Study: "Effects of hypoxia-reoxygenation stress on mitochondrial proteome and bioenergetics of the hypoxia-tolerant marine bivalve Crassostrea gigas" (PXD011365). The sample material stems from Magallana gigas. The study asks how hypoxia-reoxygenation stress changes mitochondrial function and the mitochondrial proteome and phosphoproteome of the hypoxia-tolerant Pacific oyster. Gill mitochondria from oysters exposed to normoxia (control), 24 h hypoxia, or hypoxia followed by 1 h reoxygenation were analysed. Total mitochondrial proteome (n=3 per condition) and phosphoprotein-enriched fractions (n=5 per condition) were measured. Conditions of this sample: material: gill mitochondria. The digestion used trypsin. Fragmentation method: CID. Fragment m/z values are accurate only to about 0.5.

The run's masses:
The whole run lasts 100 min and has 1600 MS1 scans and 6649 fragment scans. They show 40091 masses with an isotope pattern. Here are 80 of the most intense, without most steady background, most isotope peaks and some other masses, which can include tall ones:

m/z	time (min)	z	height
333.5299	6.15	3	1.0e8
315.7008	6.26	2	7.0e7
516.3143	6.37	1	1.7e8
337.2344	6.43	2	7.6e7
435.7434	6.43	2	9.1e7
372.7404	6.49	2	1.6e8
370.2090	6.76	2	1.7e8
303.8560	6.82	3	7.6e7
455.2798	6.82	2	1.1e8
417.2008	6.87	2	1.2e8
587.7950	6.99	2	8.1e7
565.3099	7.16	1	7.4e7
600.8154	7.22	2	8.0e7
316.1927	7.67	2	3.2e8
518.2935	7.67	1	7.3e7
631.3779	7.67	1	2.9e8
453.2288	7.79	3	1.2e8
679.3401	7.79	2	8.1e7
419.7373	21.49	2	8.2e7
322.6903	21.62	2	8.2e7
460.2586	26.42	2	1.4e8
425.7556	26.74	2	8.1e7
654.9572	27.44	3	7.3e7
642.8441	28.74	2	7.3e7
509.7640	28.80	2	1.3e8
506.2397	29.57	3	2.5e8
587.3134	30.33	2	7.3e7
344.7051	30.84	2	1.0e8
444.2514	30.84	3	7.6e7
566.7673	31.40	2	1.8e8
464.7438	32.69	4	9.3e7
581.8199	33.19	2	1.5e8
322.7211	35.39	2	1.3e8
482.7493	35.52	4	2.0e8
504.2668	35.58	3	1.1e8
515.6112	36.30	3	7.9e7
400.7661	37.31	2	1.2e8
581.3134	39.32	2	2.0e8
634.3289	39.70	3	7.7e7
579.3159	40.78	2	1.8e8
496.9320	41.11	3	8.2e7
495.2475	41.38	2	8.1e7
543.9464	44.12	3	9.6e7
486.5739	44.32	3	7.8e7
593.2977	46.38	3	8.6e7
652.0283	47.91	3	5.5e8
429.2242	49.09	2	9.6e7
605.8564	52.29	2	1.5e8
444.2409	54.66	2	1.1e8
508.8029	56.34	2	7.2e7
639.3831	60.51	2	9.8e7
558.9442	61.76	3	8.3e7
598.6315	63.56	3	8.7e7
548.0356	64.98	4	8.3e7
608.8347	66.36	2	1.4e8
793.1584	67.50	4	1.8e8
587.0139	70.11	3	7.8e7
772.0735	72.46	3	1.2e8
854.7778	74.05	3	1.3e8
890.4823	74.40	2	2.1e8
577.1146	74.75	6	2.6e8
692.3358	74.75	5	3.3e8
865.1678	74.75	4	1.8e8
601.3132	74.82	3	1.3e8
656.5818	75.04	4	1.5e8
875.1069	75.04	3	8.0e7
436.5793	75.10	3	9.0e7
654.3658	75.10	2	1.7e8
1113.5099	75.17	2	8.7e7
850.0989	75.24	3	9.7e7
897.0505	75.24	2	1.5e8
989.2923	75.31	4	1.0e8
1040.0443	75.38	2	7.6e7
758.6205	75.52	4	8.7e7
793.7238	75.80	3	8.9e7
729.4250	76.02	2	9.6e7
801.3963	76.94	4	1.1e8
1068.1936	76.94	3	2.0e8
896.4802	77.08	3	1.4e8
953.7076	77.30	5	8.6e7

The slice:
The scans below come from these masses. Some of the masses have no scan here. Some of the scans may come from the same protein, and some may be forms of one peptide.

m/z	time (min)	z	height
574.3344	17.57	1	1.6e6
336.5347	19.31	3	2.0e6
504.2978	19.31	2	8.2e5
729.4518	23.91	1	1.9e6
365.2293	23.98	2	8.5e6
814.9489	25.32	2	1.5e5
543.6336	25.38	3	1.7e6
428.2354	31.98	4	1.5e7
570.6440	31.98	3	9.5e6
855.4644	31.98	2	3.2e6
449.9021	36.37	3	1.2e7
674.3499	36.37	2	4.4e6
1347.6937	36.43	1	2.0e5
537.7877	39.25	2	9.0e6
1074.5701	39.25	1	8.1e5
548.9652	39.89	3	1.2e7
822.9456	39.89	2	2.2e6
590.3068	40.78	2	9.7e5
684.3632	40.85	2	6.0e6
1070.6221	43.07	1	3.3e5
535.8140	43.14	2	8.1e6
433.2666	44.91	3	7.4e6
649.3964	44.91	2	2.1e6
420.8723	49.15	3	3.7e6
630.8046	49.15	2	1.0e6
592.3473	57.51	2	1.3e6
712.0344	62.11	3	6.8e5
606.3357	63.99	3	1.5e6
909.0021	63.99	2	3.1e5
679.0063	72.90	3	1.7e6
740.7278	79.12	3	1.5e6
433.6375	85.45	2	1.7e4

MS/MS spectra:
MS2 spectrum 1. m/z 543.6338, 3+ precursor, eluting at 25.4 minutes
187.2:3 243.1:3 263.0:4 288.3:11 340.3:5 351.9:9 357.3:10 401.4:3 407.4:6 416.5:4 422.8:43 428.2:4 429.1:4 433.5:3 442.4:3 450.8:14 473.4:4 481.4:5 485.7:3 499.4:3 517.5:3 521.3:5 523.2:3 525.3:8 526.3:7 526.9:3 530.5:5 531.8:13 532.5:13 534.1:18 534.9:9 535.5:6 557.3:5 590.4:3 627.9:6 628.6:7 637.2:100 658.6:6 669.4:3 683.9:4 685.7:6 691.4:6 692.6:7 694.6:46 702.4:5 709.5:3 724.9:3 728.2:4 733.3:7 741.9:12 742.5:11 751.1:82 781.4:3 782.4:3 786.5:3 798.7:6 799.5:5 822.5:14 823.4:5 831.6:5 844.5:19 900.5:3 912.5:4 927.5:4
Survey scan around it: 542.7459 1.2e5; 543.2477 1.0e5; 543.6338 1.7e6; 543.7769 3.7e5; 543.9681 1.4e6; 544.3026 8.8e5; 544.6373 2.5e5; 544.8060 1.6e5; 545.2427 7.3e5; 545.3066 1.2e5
Plausible peptides:
- KLDPNTEETKNLVK (99%)
Protein: Elongation factor 1-gamma (A0A8W8I0T1, Magallana gigas)
Fragment annotation:
187.2 3 n/a
243.1 3 n/a
263.0 4 n/a
288.3 11 n/a
340.3 5 n/a
351.9 9 y6 2+
357.3 10 b3
401.4 3 n/a
407.4 6 n/a
416.5 4 n/a
422.8 43 n/a
428.2 4 n/a
429.1 4 n/a
433.5 3 n/a
442.4 3 n/a
450.8 14 n/a
473.4 4 y4
481.4 5 n/a
485.7 3 n/a
499.4 3 n/a
517.5 3 n/a
521.3 5 n/a
523.2 3 n/a
525.3 8 n/a
526.3 7 n/a
526.9 3 n/a
530.5 5 n/a
531.8 13 n/a
532.5 13 n/a
534.1 18 n/a
534.9 9 n/a
535.5 6 n/a
557.3 5 n/a
590.4 3 n/a
627.9 6 n/a
628.6 7 n/a
637.2 100 y11 2+
658.6 6 n/a
669.4 3 b6
683.9 4 n/a
685.7 6 n/a
691.4 6 n/a
692.6 7 n/a
694.6 46 y12 2+
702.4 5 y6
709.5 3 n/a
724.9 3 n/a
728.2 4 n/a
733.3 7 n/a
741.9 12 b13 2+ or y13-H2O 2+
742.5 11 n/a
751.1 82 y13 2+
781.4 3 n/a
782.4 3 n/a
786.5 3 n/a
798.7 6 n/a
799.5 5 n/a
822.5 14 n/a
823.4 5 n/a
831.6 5 y7
844.5 19 n/a
900.5 3 n/a
912.5 4 n/a
927.5 4 b8

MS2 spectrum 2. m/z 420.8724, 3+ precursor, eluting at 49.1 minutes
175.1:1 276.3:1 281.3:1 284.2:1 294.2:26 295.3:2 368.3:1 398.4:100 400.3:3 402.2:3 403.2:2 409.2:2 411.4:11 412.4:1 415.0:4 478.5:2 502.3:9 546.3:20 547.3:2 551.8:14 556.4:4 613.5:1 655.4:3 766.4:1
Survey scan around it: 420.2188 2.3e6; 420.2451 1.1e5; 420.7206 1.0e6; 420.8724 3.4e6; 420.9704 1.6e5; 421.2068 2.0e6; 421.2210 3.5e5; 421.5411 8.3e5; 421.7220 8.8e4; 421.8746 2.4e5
Plausible peptides:
- GTFNFDEFKR (90%)
Protein: Elongation factor 1-gamma (A0A8W8I0T1, Magallana gigas)
Fragment annotation:
175.1 1 n/a
276.3 1 n/a
281.3 1 n/a
284.2 1 n/a
294.2 26 n/a
295.3 2 n/a
368.3 1 n/a
398.4 100 n/a
400.3 3 n/a
402.2 3 n/a
403.2 2 n/a
409.2 2 n/a
411.4 11 n/a
412.4 1 n/a
415.0 4 precursor-H2O 3+
478.5 2 n/a
502.3 9 n/a
546.3 20 n/a
547.3 2 n/a
551.8 14 y8 2+
556.4 4 n/a
613.5 1 n/a
655.4 3 n/a
766.4 1 n/a

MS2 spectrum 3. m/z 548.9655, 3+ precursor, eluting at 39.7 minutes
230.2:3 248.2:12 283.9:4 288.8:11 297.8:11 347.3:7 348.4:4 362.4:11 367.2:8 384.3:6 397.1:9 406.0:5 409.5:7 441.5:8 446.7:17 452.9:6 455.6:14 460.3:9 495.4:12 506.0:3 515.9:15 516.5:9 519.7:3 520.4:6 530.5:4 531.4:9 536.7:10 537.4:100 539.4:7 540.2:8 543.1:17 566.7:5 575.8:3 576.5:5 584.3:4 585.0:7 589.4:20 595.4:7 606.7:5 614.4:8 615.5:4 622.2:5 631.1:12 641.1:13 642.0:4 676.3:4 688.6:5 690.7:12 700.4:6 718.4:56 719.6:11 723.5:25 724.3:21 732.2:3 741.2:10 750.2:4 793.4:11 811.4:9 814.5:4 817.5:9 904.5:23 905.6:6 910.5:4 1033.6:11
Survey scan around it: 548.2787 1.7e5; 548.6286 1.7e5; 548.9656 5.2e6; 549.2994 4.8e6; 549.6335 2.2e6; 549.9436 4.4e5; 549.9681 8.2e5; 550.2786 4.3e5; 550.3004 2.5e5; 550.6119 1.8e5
Plausible peptides:
- QAGQKVESVEELVTK (99%)
Protein: Electron transfer flavoprotein subunit beta (A0A8W8L0T9, Magallana gigas)
Fragment annotation:
230.2 3 y2-H2O
248.2 12 y2
283.9 4 n/a
288.8 11 n/a
297.8 11 n/a
347.3 7 y3
348.4 4 n/a
362.4 11 b7-H2O 2+
367.2 8 b4-H2O
384.3 6 n/a
397.1 9 n/a
406.0 5 n/a
409.5 7 y7 2+
441.5 8 n/a
446.7 17 n/a
452.9 6 y8 2+
455.6 14 n/a
460.3 9 y4
495.4 12 b5-H2O
506.0 3 n/a
515.9 15 n/a
516.5 9 n/a
519.7 3 b10-H2O 2+
520.4 6 n/a
530.5 4 n/a
531.4 9 n/a
536.7 10 n/a
537.4 100 n/a
539.4 7 n/a
540.2 8 n/a
543.1 17 precursor-H2O 3+
566.7 5 y10 2+
575.8 3 n/a
576.5 5 n/a
584.3 4 n/a
585.0 7 n/a
589.4 20 y5
595.4 7 b6-NH3
606.7 5 n/a
614.4 8 n/a
615.5 4 n/a
622.2 5 n/a
631.1 12 y11 2+
641.1 13 n/a
642.0 4 n/a
676.3 4 n/a
688.6 5 n/a
690.7 12 n/a
700.4 6 y6-H2O
718.4 56 y6
719.6 11 n/a
723.5 25 y13 2+
724.3 21 n/a
732.2 3 n/a
741.2 10 n/a
750.2 4 n/a
793.4 11 n/a
811.4 9 b8-NH3
814.5 4 n/a
817.5 9 y7
904.5 23 y8
905.6 6 y8 M+1
910.5 4 b9-NH3
1033.6 11 y9

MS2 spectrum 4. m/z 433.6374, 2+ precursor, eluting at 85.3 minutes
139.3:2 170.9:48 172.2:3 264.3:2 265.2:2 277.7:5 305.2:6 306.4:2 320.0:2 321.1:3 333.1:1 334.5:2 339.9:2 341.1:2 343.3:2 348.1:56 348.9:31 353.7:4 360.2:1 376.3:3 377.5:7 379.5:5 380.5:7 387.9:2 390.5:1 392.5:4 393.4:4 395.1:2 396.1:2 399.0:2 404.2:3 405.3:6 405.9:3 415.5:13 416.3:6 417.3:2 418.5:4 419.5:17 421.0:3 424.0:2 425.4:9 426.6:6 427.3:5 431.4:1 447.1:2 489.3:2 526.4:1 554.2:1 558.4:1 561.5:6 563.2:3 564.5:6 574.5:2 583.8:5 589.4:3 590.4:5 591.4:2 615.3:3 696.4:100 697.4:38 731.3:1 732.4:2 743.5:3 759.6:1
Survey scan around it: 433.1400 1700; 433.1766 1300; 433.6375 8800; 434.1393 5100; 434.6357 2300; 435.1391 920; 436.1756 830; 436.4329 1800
Plausible peptides: unassigned

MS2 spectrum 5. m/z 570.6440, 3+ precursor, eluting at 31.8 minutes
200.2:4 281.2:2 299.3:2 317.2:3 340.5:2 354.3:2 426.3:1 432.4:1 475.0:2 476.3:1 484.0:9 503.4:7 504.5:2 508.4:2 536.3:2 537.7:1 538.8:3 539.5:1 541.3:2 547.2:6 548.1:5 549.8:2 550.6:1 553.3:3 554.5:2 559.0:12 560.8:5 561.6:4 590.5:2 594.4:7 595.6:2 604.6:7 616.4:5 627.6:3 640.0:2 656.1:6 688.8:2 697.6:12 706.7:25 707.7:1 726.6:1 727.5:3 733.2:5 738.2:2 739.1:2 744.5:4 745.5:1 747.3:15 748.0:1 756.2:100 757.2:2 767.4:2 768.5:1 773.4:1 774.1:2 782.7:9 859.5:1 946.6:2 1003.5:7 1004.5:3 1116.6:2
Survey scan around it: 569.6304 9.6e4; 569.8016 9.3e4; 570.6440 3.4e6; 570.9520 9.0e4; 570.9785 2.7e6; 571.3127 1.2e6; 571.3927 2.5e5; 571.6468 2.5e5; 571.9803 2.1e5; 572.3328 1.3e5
Plausible peptides:
- AKVTGHLGSDQLADAVK (99%)
Protein: Malate dehydrogenase, mitochondrial (CGI_10015004, K1R4Z3, Magallana gigas)
Fragment annotation:
200.2 4 b2
281.2 2 n/a
299.3 2 n/a
317.2 3 y3
340.5 2 n/a
354.3 2 n/a
426.3 1 n/a
432.4 1 n/a
475.0 2 n/a
476.3 1 n/a
484.0 9 b10 2+
503.4 7 y5
504.5 2 y5 M+1
508.4 2 n/a
536.3 2 n/a
537.7 1 n/a
538.8 3 n/a
539.5 1 n/a
541.3 2 n/a
547.2 6 n/a
548.1 5 n/a
549.8 2 n/a
550.6 1 n/a
553.3 3 n/a
554.5 2 n/a
559.0 12 y11 2+
560.8 5 n/a
561.6 4 n/a
590.5 2 n/a
594.4 7 b6
595.6 2 b6 M+1
604.6 7 b12 2+
616.4 5 y6
627.6 3 y12 2+
640.0 2 n/a
656.1 6 y13 2+
688.8 2 n/a
697.6 12 b14 2+ or y14-H2O 2+
706.7 25 y14 2+
707.7 1 n/a
726.6 1 n/a
727.5 3 y7-NH3
733.2 5 b15 2+
738.2 2 n/a
739.1 2 n/a
744.5 4 y7
745.5 1 y7 M+1
747.3 15 y15-H2O 2+
748.0 1 n/a
756.2 100 y15 2+
757.2 2 n/a
767.4 2 n/a
768.5 1 n/a
773.4 1 n/a
774.1 2 n/a
782.7 9 b16 2+
859.5 1 y8
946.6 2 y9
1003.5 7 y10
1004.5 3 y10 M+1
1116.6 2 n/a

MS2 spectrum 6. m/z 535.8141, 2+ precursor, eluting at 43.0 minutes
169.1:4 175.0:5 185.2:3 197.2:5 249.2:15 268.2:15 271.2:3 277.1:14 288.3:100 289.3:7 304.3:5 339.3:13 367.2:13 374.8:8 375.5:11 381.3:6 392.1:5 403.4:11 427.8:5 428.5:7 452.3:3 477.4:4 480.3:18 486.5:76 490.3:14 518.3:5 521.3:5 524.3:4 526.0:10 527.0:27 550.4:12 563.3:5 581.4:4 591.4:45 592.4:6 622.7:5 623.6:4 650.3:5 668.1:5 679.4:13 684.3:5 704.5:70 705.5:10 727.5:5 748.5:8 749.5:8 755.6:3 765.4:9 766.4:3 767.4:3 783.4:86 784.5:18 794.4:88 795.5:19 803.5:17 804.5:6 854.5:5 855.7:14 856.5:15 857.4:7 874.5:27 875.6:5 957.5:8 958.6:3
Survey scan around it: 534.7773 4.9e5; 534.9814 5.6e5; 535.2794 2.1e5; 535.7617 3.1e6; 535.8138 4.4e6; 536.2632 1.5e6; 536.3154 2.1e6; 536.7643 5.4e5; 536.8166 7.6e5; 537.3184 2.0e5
Plausible peptides:
- VPAVLTSDLR (99%)
Protein: Electron transfer flavoprotein subunit beta (A0A8W8L0T9, Magallana gigas)
Fragment annotation:
169.1 4 a2
175.0 5 y1
185.2 3 n/a
197.2 5 b2
249.2 15 n/a
268.2 15 b3
271.2 3 y2-NH3
277.1 14 n/a
288.3 100 y2
289.3 7 n/a
304.3 5 n/a
339.3 13 a4
367.2 13 b4
374.8 8 n/a
375.5 11 n/a
381.3 6 n/a
392.1 5 n/a
403.4 11 y3
427.8 5 n/a
428.5 7 n/a
452.3 3 n/a
477.4 4 n/a
480.3 18 b5
486.5 76 y9 2+
490.3 14 y4
518.3 5 n/a
521.3 5 n/a
524.3 4 n/a
526.0 10 n/a
527.0 27 precursor-H2O 2+
550.4 12 n/a
563.3 5 n/a
581.4 4 b6
591.4 45 y5
592.4 6 y5 M+1
622.7 5 n/a
623.6 4 n/a
650.3 5 n/a
668.1 5 n/a
679.4 13 n/a
684.3 5 n/a
704.5 70 y6
705.5 10 y6 M+1
727.5 5 n/a
748.5 8 n/a
749.5 8 n/a
755.6 3 n/a
765.4 9 b8-H2O
766.4 3 b8-H2O M+1
767.4 3 n/a
783.4 86 b8
784.5 18 b8 M+1
794.4 88 n/a
795.5 19 n/a
803.5 17 y7
804.5 6 y7 M+1
854.5 5 n/a
855.7 14 n/a
856.5 15 y8-H2O
857.4 7 n/a
874.5 27 y8
875.6 5 y8 M+1
957.5 8 n/a
958.6 3 n/a

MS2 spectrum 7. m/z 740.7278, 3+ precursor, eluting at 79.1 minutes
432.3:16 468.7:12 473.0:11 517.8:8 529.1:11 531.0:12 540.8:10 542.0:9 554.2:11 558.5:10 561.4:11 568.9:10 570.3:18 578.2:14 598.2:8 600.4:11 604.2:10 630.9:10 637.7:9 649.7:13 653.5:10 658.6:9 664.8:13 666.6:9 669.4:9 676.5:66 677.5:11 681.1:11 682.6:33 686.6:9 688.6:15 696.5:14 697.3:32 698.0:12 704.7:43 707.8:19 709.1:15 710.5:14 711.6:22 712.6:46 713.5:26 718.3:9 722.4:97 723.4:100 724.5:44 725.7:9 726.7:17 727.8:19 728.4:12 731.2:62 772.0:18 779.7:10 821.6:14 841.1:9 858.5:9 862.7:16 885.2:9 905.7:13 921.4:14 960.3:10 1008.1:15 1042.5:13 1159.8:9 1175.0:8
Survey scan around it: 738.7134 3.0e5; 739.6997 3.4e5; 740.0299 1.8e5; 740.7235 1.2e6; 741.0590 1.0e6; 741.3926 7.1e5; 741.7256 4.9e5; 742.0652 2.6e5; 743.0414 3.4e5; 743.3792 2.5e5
Plausible peptides: no peptide assigned

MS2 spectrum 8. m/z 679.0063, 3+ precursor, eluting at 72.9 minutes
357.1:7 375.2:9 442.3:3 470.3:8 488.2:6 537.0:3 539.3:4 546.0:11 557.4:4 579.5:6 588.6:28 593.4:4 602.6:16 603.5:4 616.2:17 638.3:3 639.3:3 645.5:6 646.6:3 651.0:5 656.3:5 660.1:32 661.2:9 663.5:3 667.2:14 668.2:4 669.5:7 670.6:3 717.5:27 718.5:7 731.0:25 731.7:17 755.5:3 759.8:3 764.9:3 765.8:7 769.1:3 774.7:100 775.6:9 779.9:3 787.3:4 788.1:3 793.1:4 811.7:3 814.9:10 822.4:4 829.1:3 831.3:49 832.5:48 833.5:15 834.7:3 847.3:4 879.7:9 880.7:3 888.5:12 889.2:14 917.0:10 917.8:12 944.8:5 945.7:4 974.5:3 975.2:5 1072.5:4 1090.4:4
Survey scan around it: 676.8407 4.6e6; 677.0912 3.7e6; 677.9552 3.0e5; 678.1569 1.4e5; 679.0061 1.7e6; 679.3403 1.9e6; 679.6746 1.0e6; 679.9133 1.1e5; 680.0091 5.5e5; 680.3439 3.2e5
Plausible peptides:
- SN(+0.98)GDLSVMREIDGGLETIK (95%)
Protein: Electron transfer flavoprotein subunit beta (A0A8W8L0T9, Magallana gigas)
Fragment annotation:
357.1 7 b4-H2O
375.2 9 b4
442.3 3 n/a
470.3 8 n/a
488.2 6 b5
537.0 3 n/a
539.3 4 n/a
546.0 11 b10 2+
557.4 4 n/a
579.5 6 n/a
588.6 28 n/a
593.4 4 n/a
602.6 16 b11 2+
603.5 4 n/a
616.2 17 y11 2+
638.3 3 n/a
639.3 3 n/a
645.5 6 n/a
646.6 3 n/a
651.0 5 n/a
656.3 5 b7-H2O
660.1 32 b12 2+
661.2 9 n/a
663.5 3 n/a
667.2 14 n/a
668.2 4 n/a
669.5 7 n/a
670.6 3 n/a
717.5 27 y7
718.5 7 y7 M+1
731.0 25 y13 2+
731.7 17 n/a
755.5 3 n/a
759.8 3 n/a
764.9 3 n/a
765.8 7 n/a
769.1 3 n/a
774.7 100 y14 2+
775.6 9 n/a
779.9 3 n/a
787.3 4 b8-H2O
788.1 3 n/a
793.1 4 n/a
811.7 3 n/a
814.9 10 n/a
822.4 4 n/a
829.1 3 n/a
831.3 49 y15 2+
832.5 48 n/a
833.5 15 n/a
834.7 3 n/a
847.3 4 n/a
879.7 9 b17-H2O 2+ or y16-H2O 2+
880.7 3 n/a
888.5 12 y16 2+ or b17 2+
889.2 14 n/a
917.0 10 y17 2+
917.8 12 n/a
944.8 5 n/a
945.7 4 n/a
974.5 3 y18 2+
975.2 5 n/a
1072.5 4 n/a
1090.4 4 b10

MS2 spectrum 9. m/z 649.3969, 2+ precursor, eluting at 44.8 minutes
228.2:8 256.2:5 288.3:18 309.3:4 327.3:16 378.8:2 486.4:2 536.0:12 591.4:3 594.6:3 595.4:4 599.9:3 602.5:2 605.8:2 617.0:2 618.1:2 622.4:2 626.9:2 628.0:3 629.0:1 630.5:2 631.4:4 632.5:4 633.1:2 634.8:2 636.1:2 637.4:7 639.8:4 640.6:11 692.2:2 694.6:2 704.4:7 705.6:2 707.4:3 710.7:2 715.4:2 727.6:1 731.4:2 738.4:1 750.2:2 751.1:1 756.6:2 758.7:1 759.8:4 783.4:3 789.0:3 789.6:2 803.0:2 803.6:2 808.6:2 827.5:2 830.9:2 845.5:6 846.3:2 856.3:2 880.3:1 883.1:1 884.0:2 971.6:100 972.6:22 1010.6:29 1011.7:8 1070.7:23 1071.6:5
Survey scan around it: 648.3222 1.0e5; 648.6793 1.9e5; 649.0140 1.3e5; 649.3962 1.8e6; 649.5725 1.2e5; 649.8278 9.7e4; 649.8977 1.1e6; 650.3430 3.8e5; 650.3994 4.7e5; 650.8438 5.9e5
Against scan 6, this peptide measures about 227.17 Da heavier. Recurring here: that scan's y2, y5, y6, y7 and y9 2+. Shifted by that mass: that scan's b4 to 594.6 (b6 here), b6 to 808.6 (b8 here), b8 to 1010.6 (b10 here).
Plausible peptides:
- VKVPAVLTSDLR (99%)
Protein: Electron transfer flavoprotein subunit beta (A0A8W8L0T9, Magallana gigas)
Fragment annotation:
228.2 8 b2
256.2 5 n/a
288.3 18 y2
309.3 4 b3-H2O
327.3 16 b3
378.8 2 n/a
486.4 2 y9 2+
536.0 12 y10 2+
591.4 3 y5
594.6 3 b6
595.4 4 n/a
599.9 3 y11 2+
602.5 2 n/a
605.8 2 n/a
617.0 2 n/a
618.1 2 n/a
622.4 2 n/a
626.9 2 n/a
628.0 3 n/a
629.0 1 n/a
630.5 2 n/a
631.4 4 n/a
632.5 4 n/a
633.1 2 n/a
634.8 2 n/a
636.1 2 n/a
637.4 7 n/a
639.8 4 n/a
640.6 11 precursor-H2O 2+
692.2 2 n/a
694.6 2 n/a
704.4 7 y6
705.6 2 y6 M+1
707.4 3 n/a
710.7 2 n/a
715.4 2 n/a
727.6 1 n/a
731.4 2 n/a
738.4 1 n/a
750.2 2 n/a
751.1 1 n/a
756.6 2 n/a
758.7 1 n/a
759.8 4 n/a
783.4 3 n/a
789.0 3 n/a
789.6 2 n/a
803.0 2 n/a
803.6 2 y7
808.6 2 b8
827.5 2 n/a
830.9 2 n/a
845.5 6 n/a
846.3 2 n/a
856.3 2 n/a
880.3 1 n/a
883.1 1 n/a
884.0 2 n/a
971.6 100 y9
972.6 22 y9 M+1
1010.6 29 b10
1011.7 8 b10 M+1
1070.7 23 y10
1071.6 5 y10 M+1

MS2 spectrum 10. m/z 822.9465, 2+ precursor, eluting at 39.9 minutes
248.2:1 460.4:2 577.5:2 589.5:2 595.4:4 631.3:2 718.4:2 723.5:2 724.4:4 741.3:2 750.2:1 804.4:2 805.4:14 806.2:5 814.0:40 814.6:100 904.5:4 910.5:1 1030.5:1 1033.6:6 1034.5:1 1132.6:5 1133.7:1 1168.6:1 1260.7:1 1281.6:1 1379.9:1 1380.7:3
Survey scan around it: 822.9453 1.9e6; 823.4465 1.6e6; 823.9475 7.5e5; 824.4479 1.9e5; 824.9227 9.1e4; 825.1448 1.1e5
Same neutral mass as scan 3, in a different charge state and at about the same time. The peaks in common include scan 3's y2, y4, y5, y6, y8 and y9.
Plausible peptides:
- QAGQKVESVEELVTK (99%)
Protein: Electron transfer flavoprotein subunit beta (A0A8W8L0T9, Magallana gigas)
Fragment annotation:
248.2 1 y2
460.4 2 y4
577.5 2 n/a
589.5 2 y5
595.4 4 b6-NH3
631.3 2 n/a
718.4 2 y6
723.5 2 n/a
724.4 4 b7-NH3
741.3 2 n/a
750.2 1 n/a
804.4 2 n/a
805.4 14 n/a
806.2 5 n/a
814.0 40 precursor-H2O 2+
814.6 100 n/a
904.5 4 y8
910.5 1 b9-NH3
1030.5 1 n/a
1033.6 6 y9
1034.5 1 y9 M+1
1132.6 5 y10
1133.7 1 y10 M+1
1168.6 1 n/a
1260.7 1 n/a
1281.6 1 n/a
1379.9 1 n/a
1380.7 3 b13-NH3

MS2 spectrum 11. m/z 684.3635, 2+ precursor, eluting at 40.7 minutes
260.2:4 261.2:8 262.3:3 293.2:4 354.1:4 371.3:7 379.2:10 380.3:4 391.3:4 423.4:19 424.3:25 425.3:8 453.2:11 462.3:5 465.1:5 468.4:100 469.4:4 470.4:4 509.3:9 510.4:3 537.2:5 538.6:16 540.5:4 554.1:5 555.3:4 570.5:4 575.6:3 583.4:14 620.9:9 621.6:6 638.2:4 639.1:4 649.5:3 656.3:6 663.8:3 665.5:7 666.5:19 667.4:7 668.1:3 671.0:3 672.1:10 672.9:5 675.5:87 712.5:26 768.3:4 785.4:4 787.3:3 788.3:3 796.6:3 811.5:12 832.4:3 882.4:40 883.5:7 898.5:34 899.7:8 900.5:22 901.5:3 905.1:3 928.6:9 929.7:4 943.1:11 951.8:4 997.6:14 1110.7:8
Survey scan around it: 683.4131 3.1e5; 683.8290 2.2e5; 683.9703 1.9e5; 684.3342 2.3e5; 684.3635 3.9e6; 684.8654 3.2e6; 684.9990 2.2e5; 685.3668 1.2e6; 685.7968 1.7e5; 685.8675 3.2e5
Plausible peptides:
- QEIVSVEDPPVR (99%)
Protein: Electron transfer flavoprotein subunit beta (A0A8W8L0T9, Magallana gigas)
Fragment annotation:
260.2 4 n/a
261.2 8 n/a
262.3 3 n/a
293.2 4 n/a
354.1 4 n/a
371.3 7 n/a
379.2 10 n/a
380.3 4 n/a
391.3 4 n/a
423.4 19 n/a
424.3 25 n/a
425.3 8 n/a
453.2 11 b4-NH3
462.3 5 n/a
465.1 5 n/a
468.4 100 y4
469.4 4 y4 M+1
470.4 4 n/a
509.3 9 n/a
510.4 3 n/a
537.2 5 n/a
538.6 16 n/a
540.5 4 b5-NH3
554.1 5 n/a
555.3 4 n/a
570.5 4 n/a
575.6 3 n/a
583.4 14 y5
620.9 9 n/a
621.6 6 n/a
638.2 4 n/a
639.1 4 n/a
649.5 3 n/a
656.3 6 b6
663.8 3 n/a
665.5 7 n/a
666.5 19 n/a
667.4 7 n/a
668.1 3 n/a
671.0 3 n/a
672.1 10 n/a
672.9 5 n/a
675.5 87 precursor-H2O 2+
712.5 26 y6
768.3 4 n/a
785.4 4 b7
787.3 3 n/a
788.3 3 n/a
796.6 3 n/a
811.5 12 y7
832.4 3 n/a
882.4 40 b8-H2O
883.5 7 n/a
898.5 34 y8
899.7 8 y8 M+1
900.5 22 b8
901.5 3 b8 M+1
905.1 3 n/a
928.6 9 n/a
929.7 4 n/a
943.1 11 n/a
951.8 4 n/a
997.6 14 y9
1110.7 8 y10

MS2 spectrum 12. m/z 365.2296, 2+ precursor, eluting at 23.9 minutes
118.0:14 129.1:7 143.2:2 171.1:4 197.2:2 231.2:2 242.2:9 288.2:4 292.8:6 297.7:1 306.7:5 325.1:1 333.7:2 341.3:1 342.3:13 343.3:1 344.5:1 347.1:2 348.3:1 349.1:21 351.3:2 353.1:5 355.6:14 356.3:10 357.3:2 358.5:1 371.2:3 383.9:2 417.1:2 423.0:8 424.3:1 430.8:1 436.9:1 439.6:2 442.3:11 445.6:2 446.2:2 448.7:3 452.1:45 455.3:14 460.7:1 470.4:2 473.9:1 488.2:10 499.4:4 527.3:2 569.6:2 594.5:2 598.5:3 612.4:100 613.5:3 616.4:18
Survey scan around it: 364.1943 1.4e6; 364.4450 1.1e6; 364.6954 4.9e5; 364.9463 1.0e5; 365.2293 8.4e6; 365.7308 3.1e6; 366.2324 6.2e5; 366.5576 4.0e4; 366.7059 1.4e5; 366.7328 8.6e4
Plausible peptides:
- LKEAGLV (95%)
Protein: Electron transfer flavoprotein subunit beta (A0A8W8L0T9, Magallana gigas)
Fragment annotation:
118.0 14 y1
129.1 7 n/a
143.2 2 n/a
171.1 4 n/a
197.2 2 n/a
231.2 2 y2
242.2 9 b2
288.2 4 y3
292.8 6 n/a
297.7 1 n/a
306.7 5 n/a
325.1 1 n/a
333.7 2 n/a
341.3 1 n/a
342.3 13 n/a
343.3 1 n/a
344.5 1 n/a
347.1 2 n/a
348.3 1 n/a
349.1 21 n/a
351.3 2 n/a
353.1 5 n/a
355.6 14 n/a
356.3 10 precursor-H2O 2+
357.3 2 n/a
358.5 1 n/a
371.2 3 b3
383.9 2 n/a
417.1 2 n/a
423.0 8 n/a
424.3 1 n/a
430.8 1 n/a
436.9 1 n/a
439.6 2 n/a
442.3 11 b4
445.6 2 n/a
446.2 2 n/a
448.7 3 n/a
452.1 45 n/a
455.3 14 n/a
460.7 1 n/a
470.4 2 y5-H2O
473.9 1 n/a
488.2 10 y5
499.4 4 b5
527.3 2 n/a
569.6 2 n/a
594.5 2 b6-H2O
598.5 3 n/a
612.4 100 b6
613.5 3 b6 M+1
616.4 18 y6

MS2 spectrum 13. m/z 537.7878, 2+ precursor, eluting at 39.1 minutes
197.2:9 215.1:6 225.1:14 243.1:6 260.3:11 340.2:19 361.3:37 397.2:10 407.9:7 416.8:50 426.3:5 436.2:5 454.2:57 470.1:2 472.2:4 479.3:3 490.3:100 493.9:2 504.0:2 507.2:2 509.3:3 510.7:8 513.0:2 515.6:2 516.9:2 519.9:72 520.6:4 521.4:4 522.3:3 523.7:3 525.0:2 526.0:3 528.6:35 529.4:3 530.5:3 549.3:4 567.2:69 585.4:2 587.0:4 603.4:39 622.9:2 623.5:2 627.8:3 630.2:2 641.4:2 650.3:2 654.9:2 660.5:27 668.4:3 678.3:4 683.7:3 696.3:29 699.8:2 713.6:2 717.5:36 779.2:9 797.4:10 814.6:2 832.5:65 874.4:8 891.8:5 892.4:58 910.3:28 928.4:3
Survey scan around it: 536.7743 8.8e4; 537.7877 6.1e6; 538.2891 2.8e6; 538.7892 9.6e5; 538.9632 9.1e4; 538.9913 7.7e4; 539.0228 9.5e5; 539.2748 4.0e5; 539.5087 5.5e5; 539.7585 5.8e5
Plausible peptides:
- EIDGGLETIK (99%)
Protein: Electron transfer flavoprotein subunit beta (A0A8W8L0T9, Magallana gigas)
Fragment annotation:
197.2 9 n/a
215.1 6 a2
225.1 14 b2-H2O
243.1 6 n/a
260.3 11 y2
340.2 19 b3-H2O
361.3 37 y3
397.2 10 b4-H2O
407.9 7 n/a
416.8 50 y8 2+
426.3 5 n/a
436.2 5 n/a
454.2 57 b5-H2O
470.1 2 n/a
472.2 4 b5
479.3 3 n/a
490.3 100 y4
493.9 2 n/a
504.0 2 n/a
507.2 2 n/a
509.3 3 n/a
510.7 8 n/a
513.0 2 n/a
515.6 2 n/a
516.9 2 n/a
519.9 72 n/a
520.6 4 n/a
521.4 4 n/a
522.3 3 n/a
523.7 3 n/a
525.0 2 n/a
526.0 3 n/a
528.6 35 precursor-H2O 2+
529.4 3 n/a
530.5 3 n/a
549.3 4 n/a
567.2 69 n/a
585.4 2 n/a
587.0 4 n/a
603.4 39 y5
622.9 2 n/a
623.5 2 n/a
627.8 3 n/a
630.2 2 n/a
641.4 2 n/a
650.3 2 n/a
654.9 2 n/a
660.5 27 y6
668.4 3 n/a
678.3 4 n/a
683.7 3 n/a
696.3 29 b7-H2O
699.8 2 n/a
713.6 2 n/a
717.5 36 y7
779.2 9 n/a
797.4 10 b8-H2O
814.6 2 n/a
832.5 65 y8
874.4 8 n/a
891.8 5 n/a
892.4 58 n/a
910.3 28 n/a
928.4 3 n/a

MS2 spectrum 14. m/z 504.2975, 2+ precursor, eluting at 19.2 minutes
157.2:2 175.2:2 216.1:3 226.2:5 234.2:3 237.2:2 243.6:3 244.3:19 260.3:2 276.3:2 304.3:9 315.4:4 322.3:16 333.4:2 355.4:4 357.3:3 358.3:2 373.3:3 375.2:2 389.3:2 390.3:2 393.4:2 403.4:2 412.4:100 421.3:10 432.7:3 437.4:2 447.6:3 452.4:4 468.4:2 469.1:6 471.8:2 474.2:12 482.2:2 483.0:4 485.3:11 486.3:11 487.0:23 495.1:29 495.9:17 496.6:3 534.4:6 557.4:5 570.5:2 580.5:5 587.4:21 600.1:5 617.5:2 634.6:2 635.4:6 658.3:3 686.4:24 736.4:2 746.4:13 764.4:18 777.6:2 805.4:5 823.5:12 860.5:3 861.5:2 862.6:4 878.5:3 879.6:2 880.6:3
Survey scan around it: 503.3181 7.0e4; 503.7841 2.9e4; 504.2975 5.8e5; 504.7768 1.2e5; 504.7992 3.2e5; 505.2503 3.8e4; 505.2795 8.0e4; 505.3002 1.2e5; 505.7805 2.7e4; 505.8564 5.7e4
Plausible peptides:
- AIHVITEPK (99%)
Protein: Electron transfer flavoprotein subunit beta (A0A8W8L0T9, Magallana gigas)
Fragment annotation:
157.2 2 a2
175.2 2 n/a
216.1 3 n/a
226.2 5 y2-H2O
234.2 3 n/a
237.2 2 n/a
243.6 3 n/a
244.3 19 y2
260.3 2 n/a
276.3 2 n/a
304.3 9 b3-H2O
315.4 4 n/a
322.3 16 b3
333.4 2 n/a
355.4 4 n/a
357.3 3 n/a
358.3 2 n/a
373.3 3 y3
375.2 2 n/a
389.3 2 n/a
390.3 2 n/a
393.4 2 a4
403.4 2 n/a
412.4 100 y7 2+
421.3 10 b4
432.7 3 n/a
437.4 2 n/a
447.6 3 n/a
452.4 4 n/a
468.4 2 n/a
469.1 6 n/a
471.8 2 n/a
474.2 12 y4
482.2 2 n/a
483.0 4 n/a
485.3 11 n/a
486.3 11 n/a
487.0 23 n/a
495.1 29 n/a
495.9 17 n/a
496.6 3 n/a
534.4 6 b5
557.4 5 n/a
570.5 2 n/a
580.5 5 n/a
587.4 21 y5
600.1 5 n/a
617.5 2 n/a
634.6 2 n/a
635.4 6 b6
658.3 3 n/a
686.4 24 y6
736.4 2 n/a
746.4 13 b7-H2O
764.4 18 b7
777.6 2 n/a
805.4 5 y7-H2O
823.5 12 y7
860.5 3 n/a
861.5 2 b8
862.6 4 n/a
878.5 3 n/a
879.6 2 n/a
880.6 3 n/a

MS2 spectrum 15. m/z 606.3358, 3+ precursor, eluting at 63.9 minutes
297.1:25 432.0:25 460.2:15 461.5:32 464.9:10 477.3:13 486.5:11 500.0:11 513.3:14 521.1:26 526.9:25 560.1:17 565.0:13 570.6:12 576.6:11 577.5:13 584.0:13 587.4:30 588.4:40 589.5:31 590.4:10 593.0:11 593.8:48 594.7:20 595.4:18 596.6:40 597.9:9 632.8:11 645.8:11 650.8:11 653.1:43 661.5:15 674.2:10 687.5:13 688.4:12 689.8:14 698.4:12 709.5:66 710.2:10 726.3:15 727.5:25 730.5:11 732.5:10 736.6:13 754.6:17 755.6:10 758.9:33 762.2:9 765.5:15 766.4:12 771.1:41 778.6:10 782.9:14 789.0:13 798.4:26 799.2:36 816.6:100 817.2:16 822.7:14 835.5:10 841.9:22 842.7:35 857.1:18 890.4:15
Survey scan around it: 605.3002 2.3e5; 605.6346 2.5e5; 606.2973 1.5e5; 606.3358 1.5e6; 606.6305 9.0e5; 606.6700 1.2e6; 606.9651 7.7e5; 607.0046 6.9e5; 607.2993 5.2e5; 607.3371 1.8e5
Plausible peptides:
- NADVLVSVLAHPDPTLR (99%)
Protein: Armadillo repeat-containing domain-containing protein (A0A8W8LKC9, Magallana gigas)
Fragment annotation:
297.1 25 n/a
432.0 25 n/a
460.2 15 n/a
461.5 32 n/a
464.9 10 n/a
477.3 13 n/a
486.5 11 y4
500.0 11 n/a
513.3 14 b5
521.1 26 n/a
526.9 25 n/a
560.1 17 y10 2+ or b11 2+
565.0 13 n/a
570.6 12 n/a
576.6 11 n/a
577.5 13 n/a
584.0 13 n/a
587.4 30 n/a
588.4 40 n/a
589.5 31 n/a
590.4 10 n/a
593.0 11 n/a
593.8 48 n/a
594.7 20 n/a
595.4 18 n/a
596.6 40 n/a
597.9 9 n/a
632.8 11 n/a
645.8 11 n/a
650.8 11 n/a
653.1 43 y12 2+
661.5 15 n/a
674.2 10 n/a
687.5 13 n/a
688.4 12 n/a
689.8 14 n/a
698.4 12 y6
709.5 66 y13 2+
710.2 10 n/a
726.3 15 n/a
727.5 25 n/a
730.5 11 n/a
732.5 10 n/a
736.6 13 n/a
754.6 17 n/a
755.6 10 n/a
758.9 33 y14 2+
762.2 9 n/a
765.5 15 b15 2+
766.4 12 n/a
771.1 41 n/a
778.6 10 n/a
782.9 14 n/a
789.0 13 n/a
798.4 26 b8
799.2 36 n/a
816.6 100 y15 2+
817.2 16 n/a
822.7 14 n/a
835.5 10 y7
841.9 22 n/a
842.7 35 n/a
857.1 18 n/a
890.4 15 n/a

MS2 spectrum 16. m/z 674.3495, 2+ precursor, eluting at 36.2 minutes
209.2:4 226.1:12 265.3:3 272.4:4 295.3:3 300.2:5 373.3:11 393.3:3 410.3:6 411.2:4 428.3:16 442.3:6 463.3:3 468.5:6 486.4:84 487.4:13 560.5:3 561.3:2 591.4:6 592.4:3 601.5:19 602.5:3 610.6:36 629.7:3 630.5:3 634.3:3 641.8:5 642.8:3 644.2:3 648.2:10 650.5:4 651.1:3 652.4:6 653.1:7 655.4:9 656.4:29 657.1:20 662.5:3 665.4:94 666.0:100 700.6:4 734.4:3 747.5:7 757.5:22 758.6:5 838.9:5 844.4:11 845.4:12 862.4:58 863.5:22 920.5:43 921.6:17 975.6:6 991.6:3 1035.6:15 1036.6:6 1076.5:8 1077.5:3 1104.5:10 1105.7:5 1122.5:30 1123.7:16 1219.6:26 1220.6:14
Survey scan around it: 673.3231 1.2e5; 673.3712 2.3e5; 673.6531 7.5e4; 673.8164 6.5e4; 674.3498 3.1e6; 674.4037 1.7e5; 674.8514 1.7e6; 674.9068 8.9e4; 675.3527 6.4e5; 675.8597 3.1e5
Plausible peptides:
- KPSDYGVDITPR (99%)
Protein: Electron transfer flavoprotein subunit beta (A0A8W8L0T9, Magallana gigas)
Fragment annotation:
209.2 4 b2-NH3
226.1 12 b2
265.3 3 n/a
272.4 4 y2
295.3 3 b3-H2O
300.2 5 n/a
373.3 11 y3
393.3 3 n/a
410.3 6 b4-H2O
411.2 4 n/a
428.3 16 b4
442.3 6 n/a
463.3 3 n/a
468.5 6 n/a
486.4 84 y4
487.4 13 y4 M+1
560.5 3 n/a
561.3 2 n/a
591.4 6 b5
592.4 3 b5 M+1
601.5 19 y5
602.5 3 y5 M+1
610.6 36 y11 2+
629.7 3 n/a
630.5 3 n/a
634.3 3 n/a
641.8 5 n/a
642.8 3 n/a
644.2 3 n/a
648.2 10 n/a
650.5 4 n/a
651.1 3 n/a
652.4 6 n/a
653.1 7 n/a
655.4 9 n/a
656.4 29 n/a
657.1 20 n/a
662.5 3 n/a
665.4 94 precursor-H2O 2+
666.0 100 n/a
700.6 4 y6
734.4 3 n/a
747.5 7 b7
757.5 22 y7
758.6 5 y7 M+1
838.9 5 n/a
844.4 11 b8-H2O
845.4 12 b8-NH3
862.4 58 b8
863.5 22 b8 M+1
920.5 43 y8
921.6 17 y8 M+1
975.6 6 b9
991.6 3 n/a
1035.6 15 y9
1036.6 6 y9 M+1
1076.5 8 b10
1077.5 3 b10 M+1
1104.5 10 y10-H2O
1105.7 5 n/a
1122.5 30 y10
1123.7 16 y10 M+1
1219.6 26 y11
1220.6 14 y11 M+1

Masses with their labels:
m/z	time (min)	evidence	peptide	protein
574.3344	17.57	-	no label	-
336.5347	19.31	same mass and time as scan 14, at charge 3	AIHVITEPK	Electron transfer flavoprotein subunit beta (A0A8W8L0T9)
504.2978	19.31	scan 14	AIHVITEPK	Electron transfer flavoprotein subunit beta (A0A8W8L0T9)
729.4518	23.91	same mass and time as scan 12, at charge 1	LKEAGLV	Electron transfer flavoprotein subunit beta (A0A8W8L0T9)
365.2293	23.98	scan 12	LKEAGLV	Electron transfer flavoprotein subunit beta (A0A8W8L0T9)
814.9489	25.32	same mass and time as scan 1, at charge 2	KLDPNTEETKNLVK	Elongation factor 1-gamma (A0A8W8I0T1)
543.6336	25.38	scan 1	KLDPNTEETKNLVK	Elongation factor 1-gamma (A0A8W8I0T1)
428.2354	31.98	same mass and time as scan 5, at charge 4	AKVTGHLGSDQLADAVK	Malate dehydrogenase, mitochondrial (K1R4Z3)
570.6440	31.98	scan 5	AKVTGHLGSDQLADAVK	Malate dehydrogenase, mitochondrial (K1R4Z3)
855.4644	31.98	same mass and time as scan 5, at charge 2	AKVTGHLGSDQLADAVK	Malate dehydrogenase, mitochondrial (K1R4Z3)
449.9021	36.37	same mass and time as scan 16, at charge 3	KPSDYGVDITPR	Electron transfer flavoprotein subunit beta (A0A8W8L0T9)
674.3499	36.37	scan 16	KPSDYGVDITPR	Electron transfer flavoprotein subunit beta (A0A8W8L0T9)
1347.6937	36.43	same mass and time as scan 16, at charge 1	KPSDYGVDITPR	Electron transfer flavoprotein subunit beta (A0A8W8L0T9)
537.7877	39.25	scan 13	EIDGGLETIK	Electron transfer flavoprotein subunit beta (A0A8W8L0T9)
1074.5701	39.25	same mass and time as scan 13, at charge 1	EIDGGLETIK	Electron transfer flavoprotein subunit beta (A0A8W8L0T9)
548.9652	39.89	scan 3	QAGQKVESVEELVTK	Electron transfer flavoprotein subunit beta (A0A8W8L0T9)
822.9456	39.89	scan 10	QAGQKVESVEELVTK	Electron transfer flavoprotein subunit beta (A0A8W8L0T9)
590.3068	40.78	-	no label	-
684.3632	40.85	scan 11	QEIVSVEDPPVR	Electron transfer flavoprotein subunit beta (A0A8W8L0T9)
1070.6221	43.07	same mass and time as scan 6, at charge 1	VPAVLTSDLR	Electron transfer flavoprotein subunit beta (A0A8W8L0T9)
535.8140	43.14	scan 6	VPAVLTSDLR	Electron transfer flavoprotein subunit beta (A0A8W8L0T9)
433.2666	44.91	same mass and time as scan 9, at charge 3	VKVPAVLTSDLR	Electron transfer flavoprotein subunit beta (A0A8W8L0T9)
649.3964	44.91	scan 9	VKVPAVLTSDLR	Electron transfer flavoprotein subunit beta (A0A8W8L0T9)
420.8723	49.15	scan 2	GTFNFDEFKR	Elongation factor 1-gamma (A0A8W8I0T1)
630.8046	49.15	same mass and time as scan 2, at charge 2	GTFNFDEFKR	Elongation factor 1-gamma (A0A8W8I0T1)
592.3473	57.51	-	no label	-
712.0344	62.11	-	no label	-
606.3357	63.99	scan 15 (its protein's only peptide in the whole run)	NADVLVSVLAHPDPTLR	Armadillo repeat-containing domain-containing protein (A0A8W8LKC9) (rests on one peptide)
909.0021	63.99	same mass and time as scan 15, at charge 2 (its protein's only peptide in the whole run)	NADVLVSVLAHPDPTLR	Armadillo repeat-containing domain-containing protein (A0A8W8LKC9) (rests on one peptide)
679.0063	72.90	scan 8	SN(+0.98)GDLSVMREIDGGLETIK	Electron transfer flavoprotein subunit beta (A0A8W8L0T9)
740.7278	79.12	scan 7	no label	-
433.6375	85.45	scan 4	no label	-

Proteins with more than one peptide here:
- Scans 1 and 2: 2 peptides of Elongation factor 1-gamma (A0A8W8I0T1, Magallana gigas). These scans cover residues 270-279 and 385-398 of its 419 residues.
- Scans 3, 6, 8, 9, 10, 11, 12, 13, 14 and 16: 9 peptides of Electron transfer flavoprotein subunit beta (A0A8W8L0T9, Magallana gigas). These scans cover residues 86-94, 156-186 and 210-255 of its 255 residues.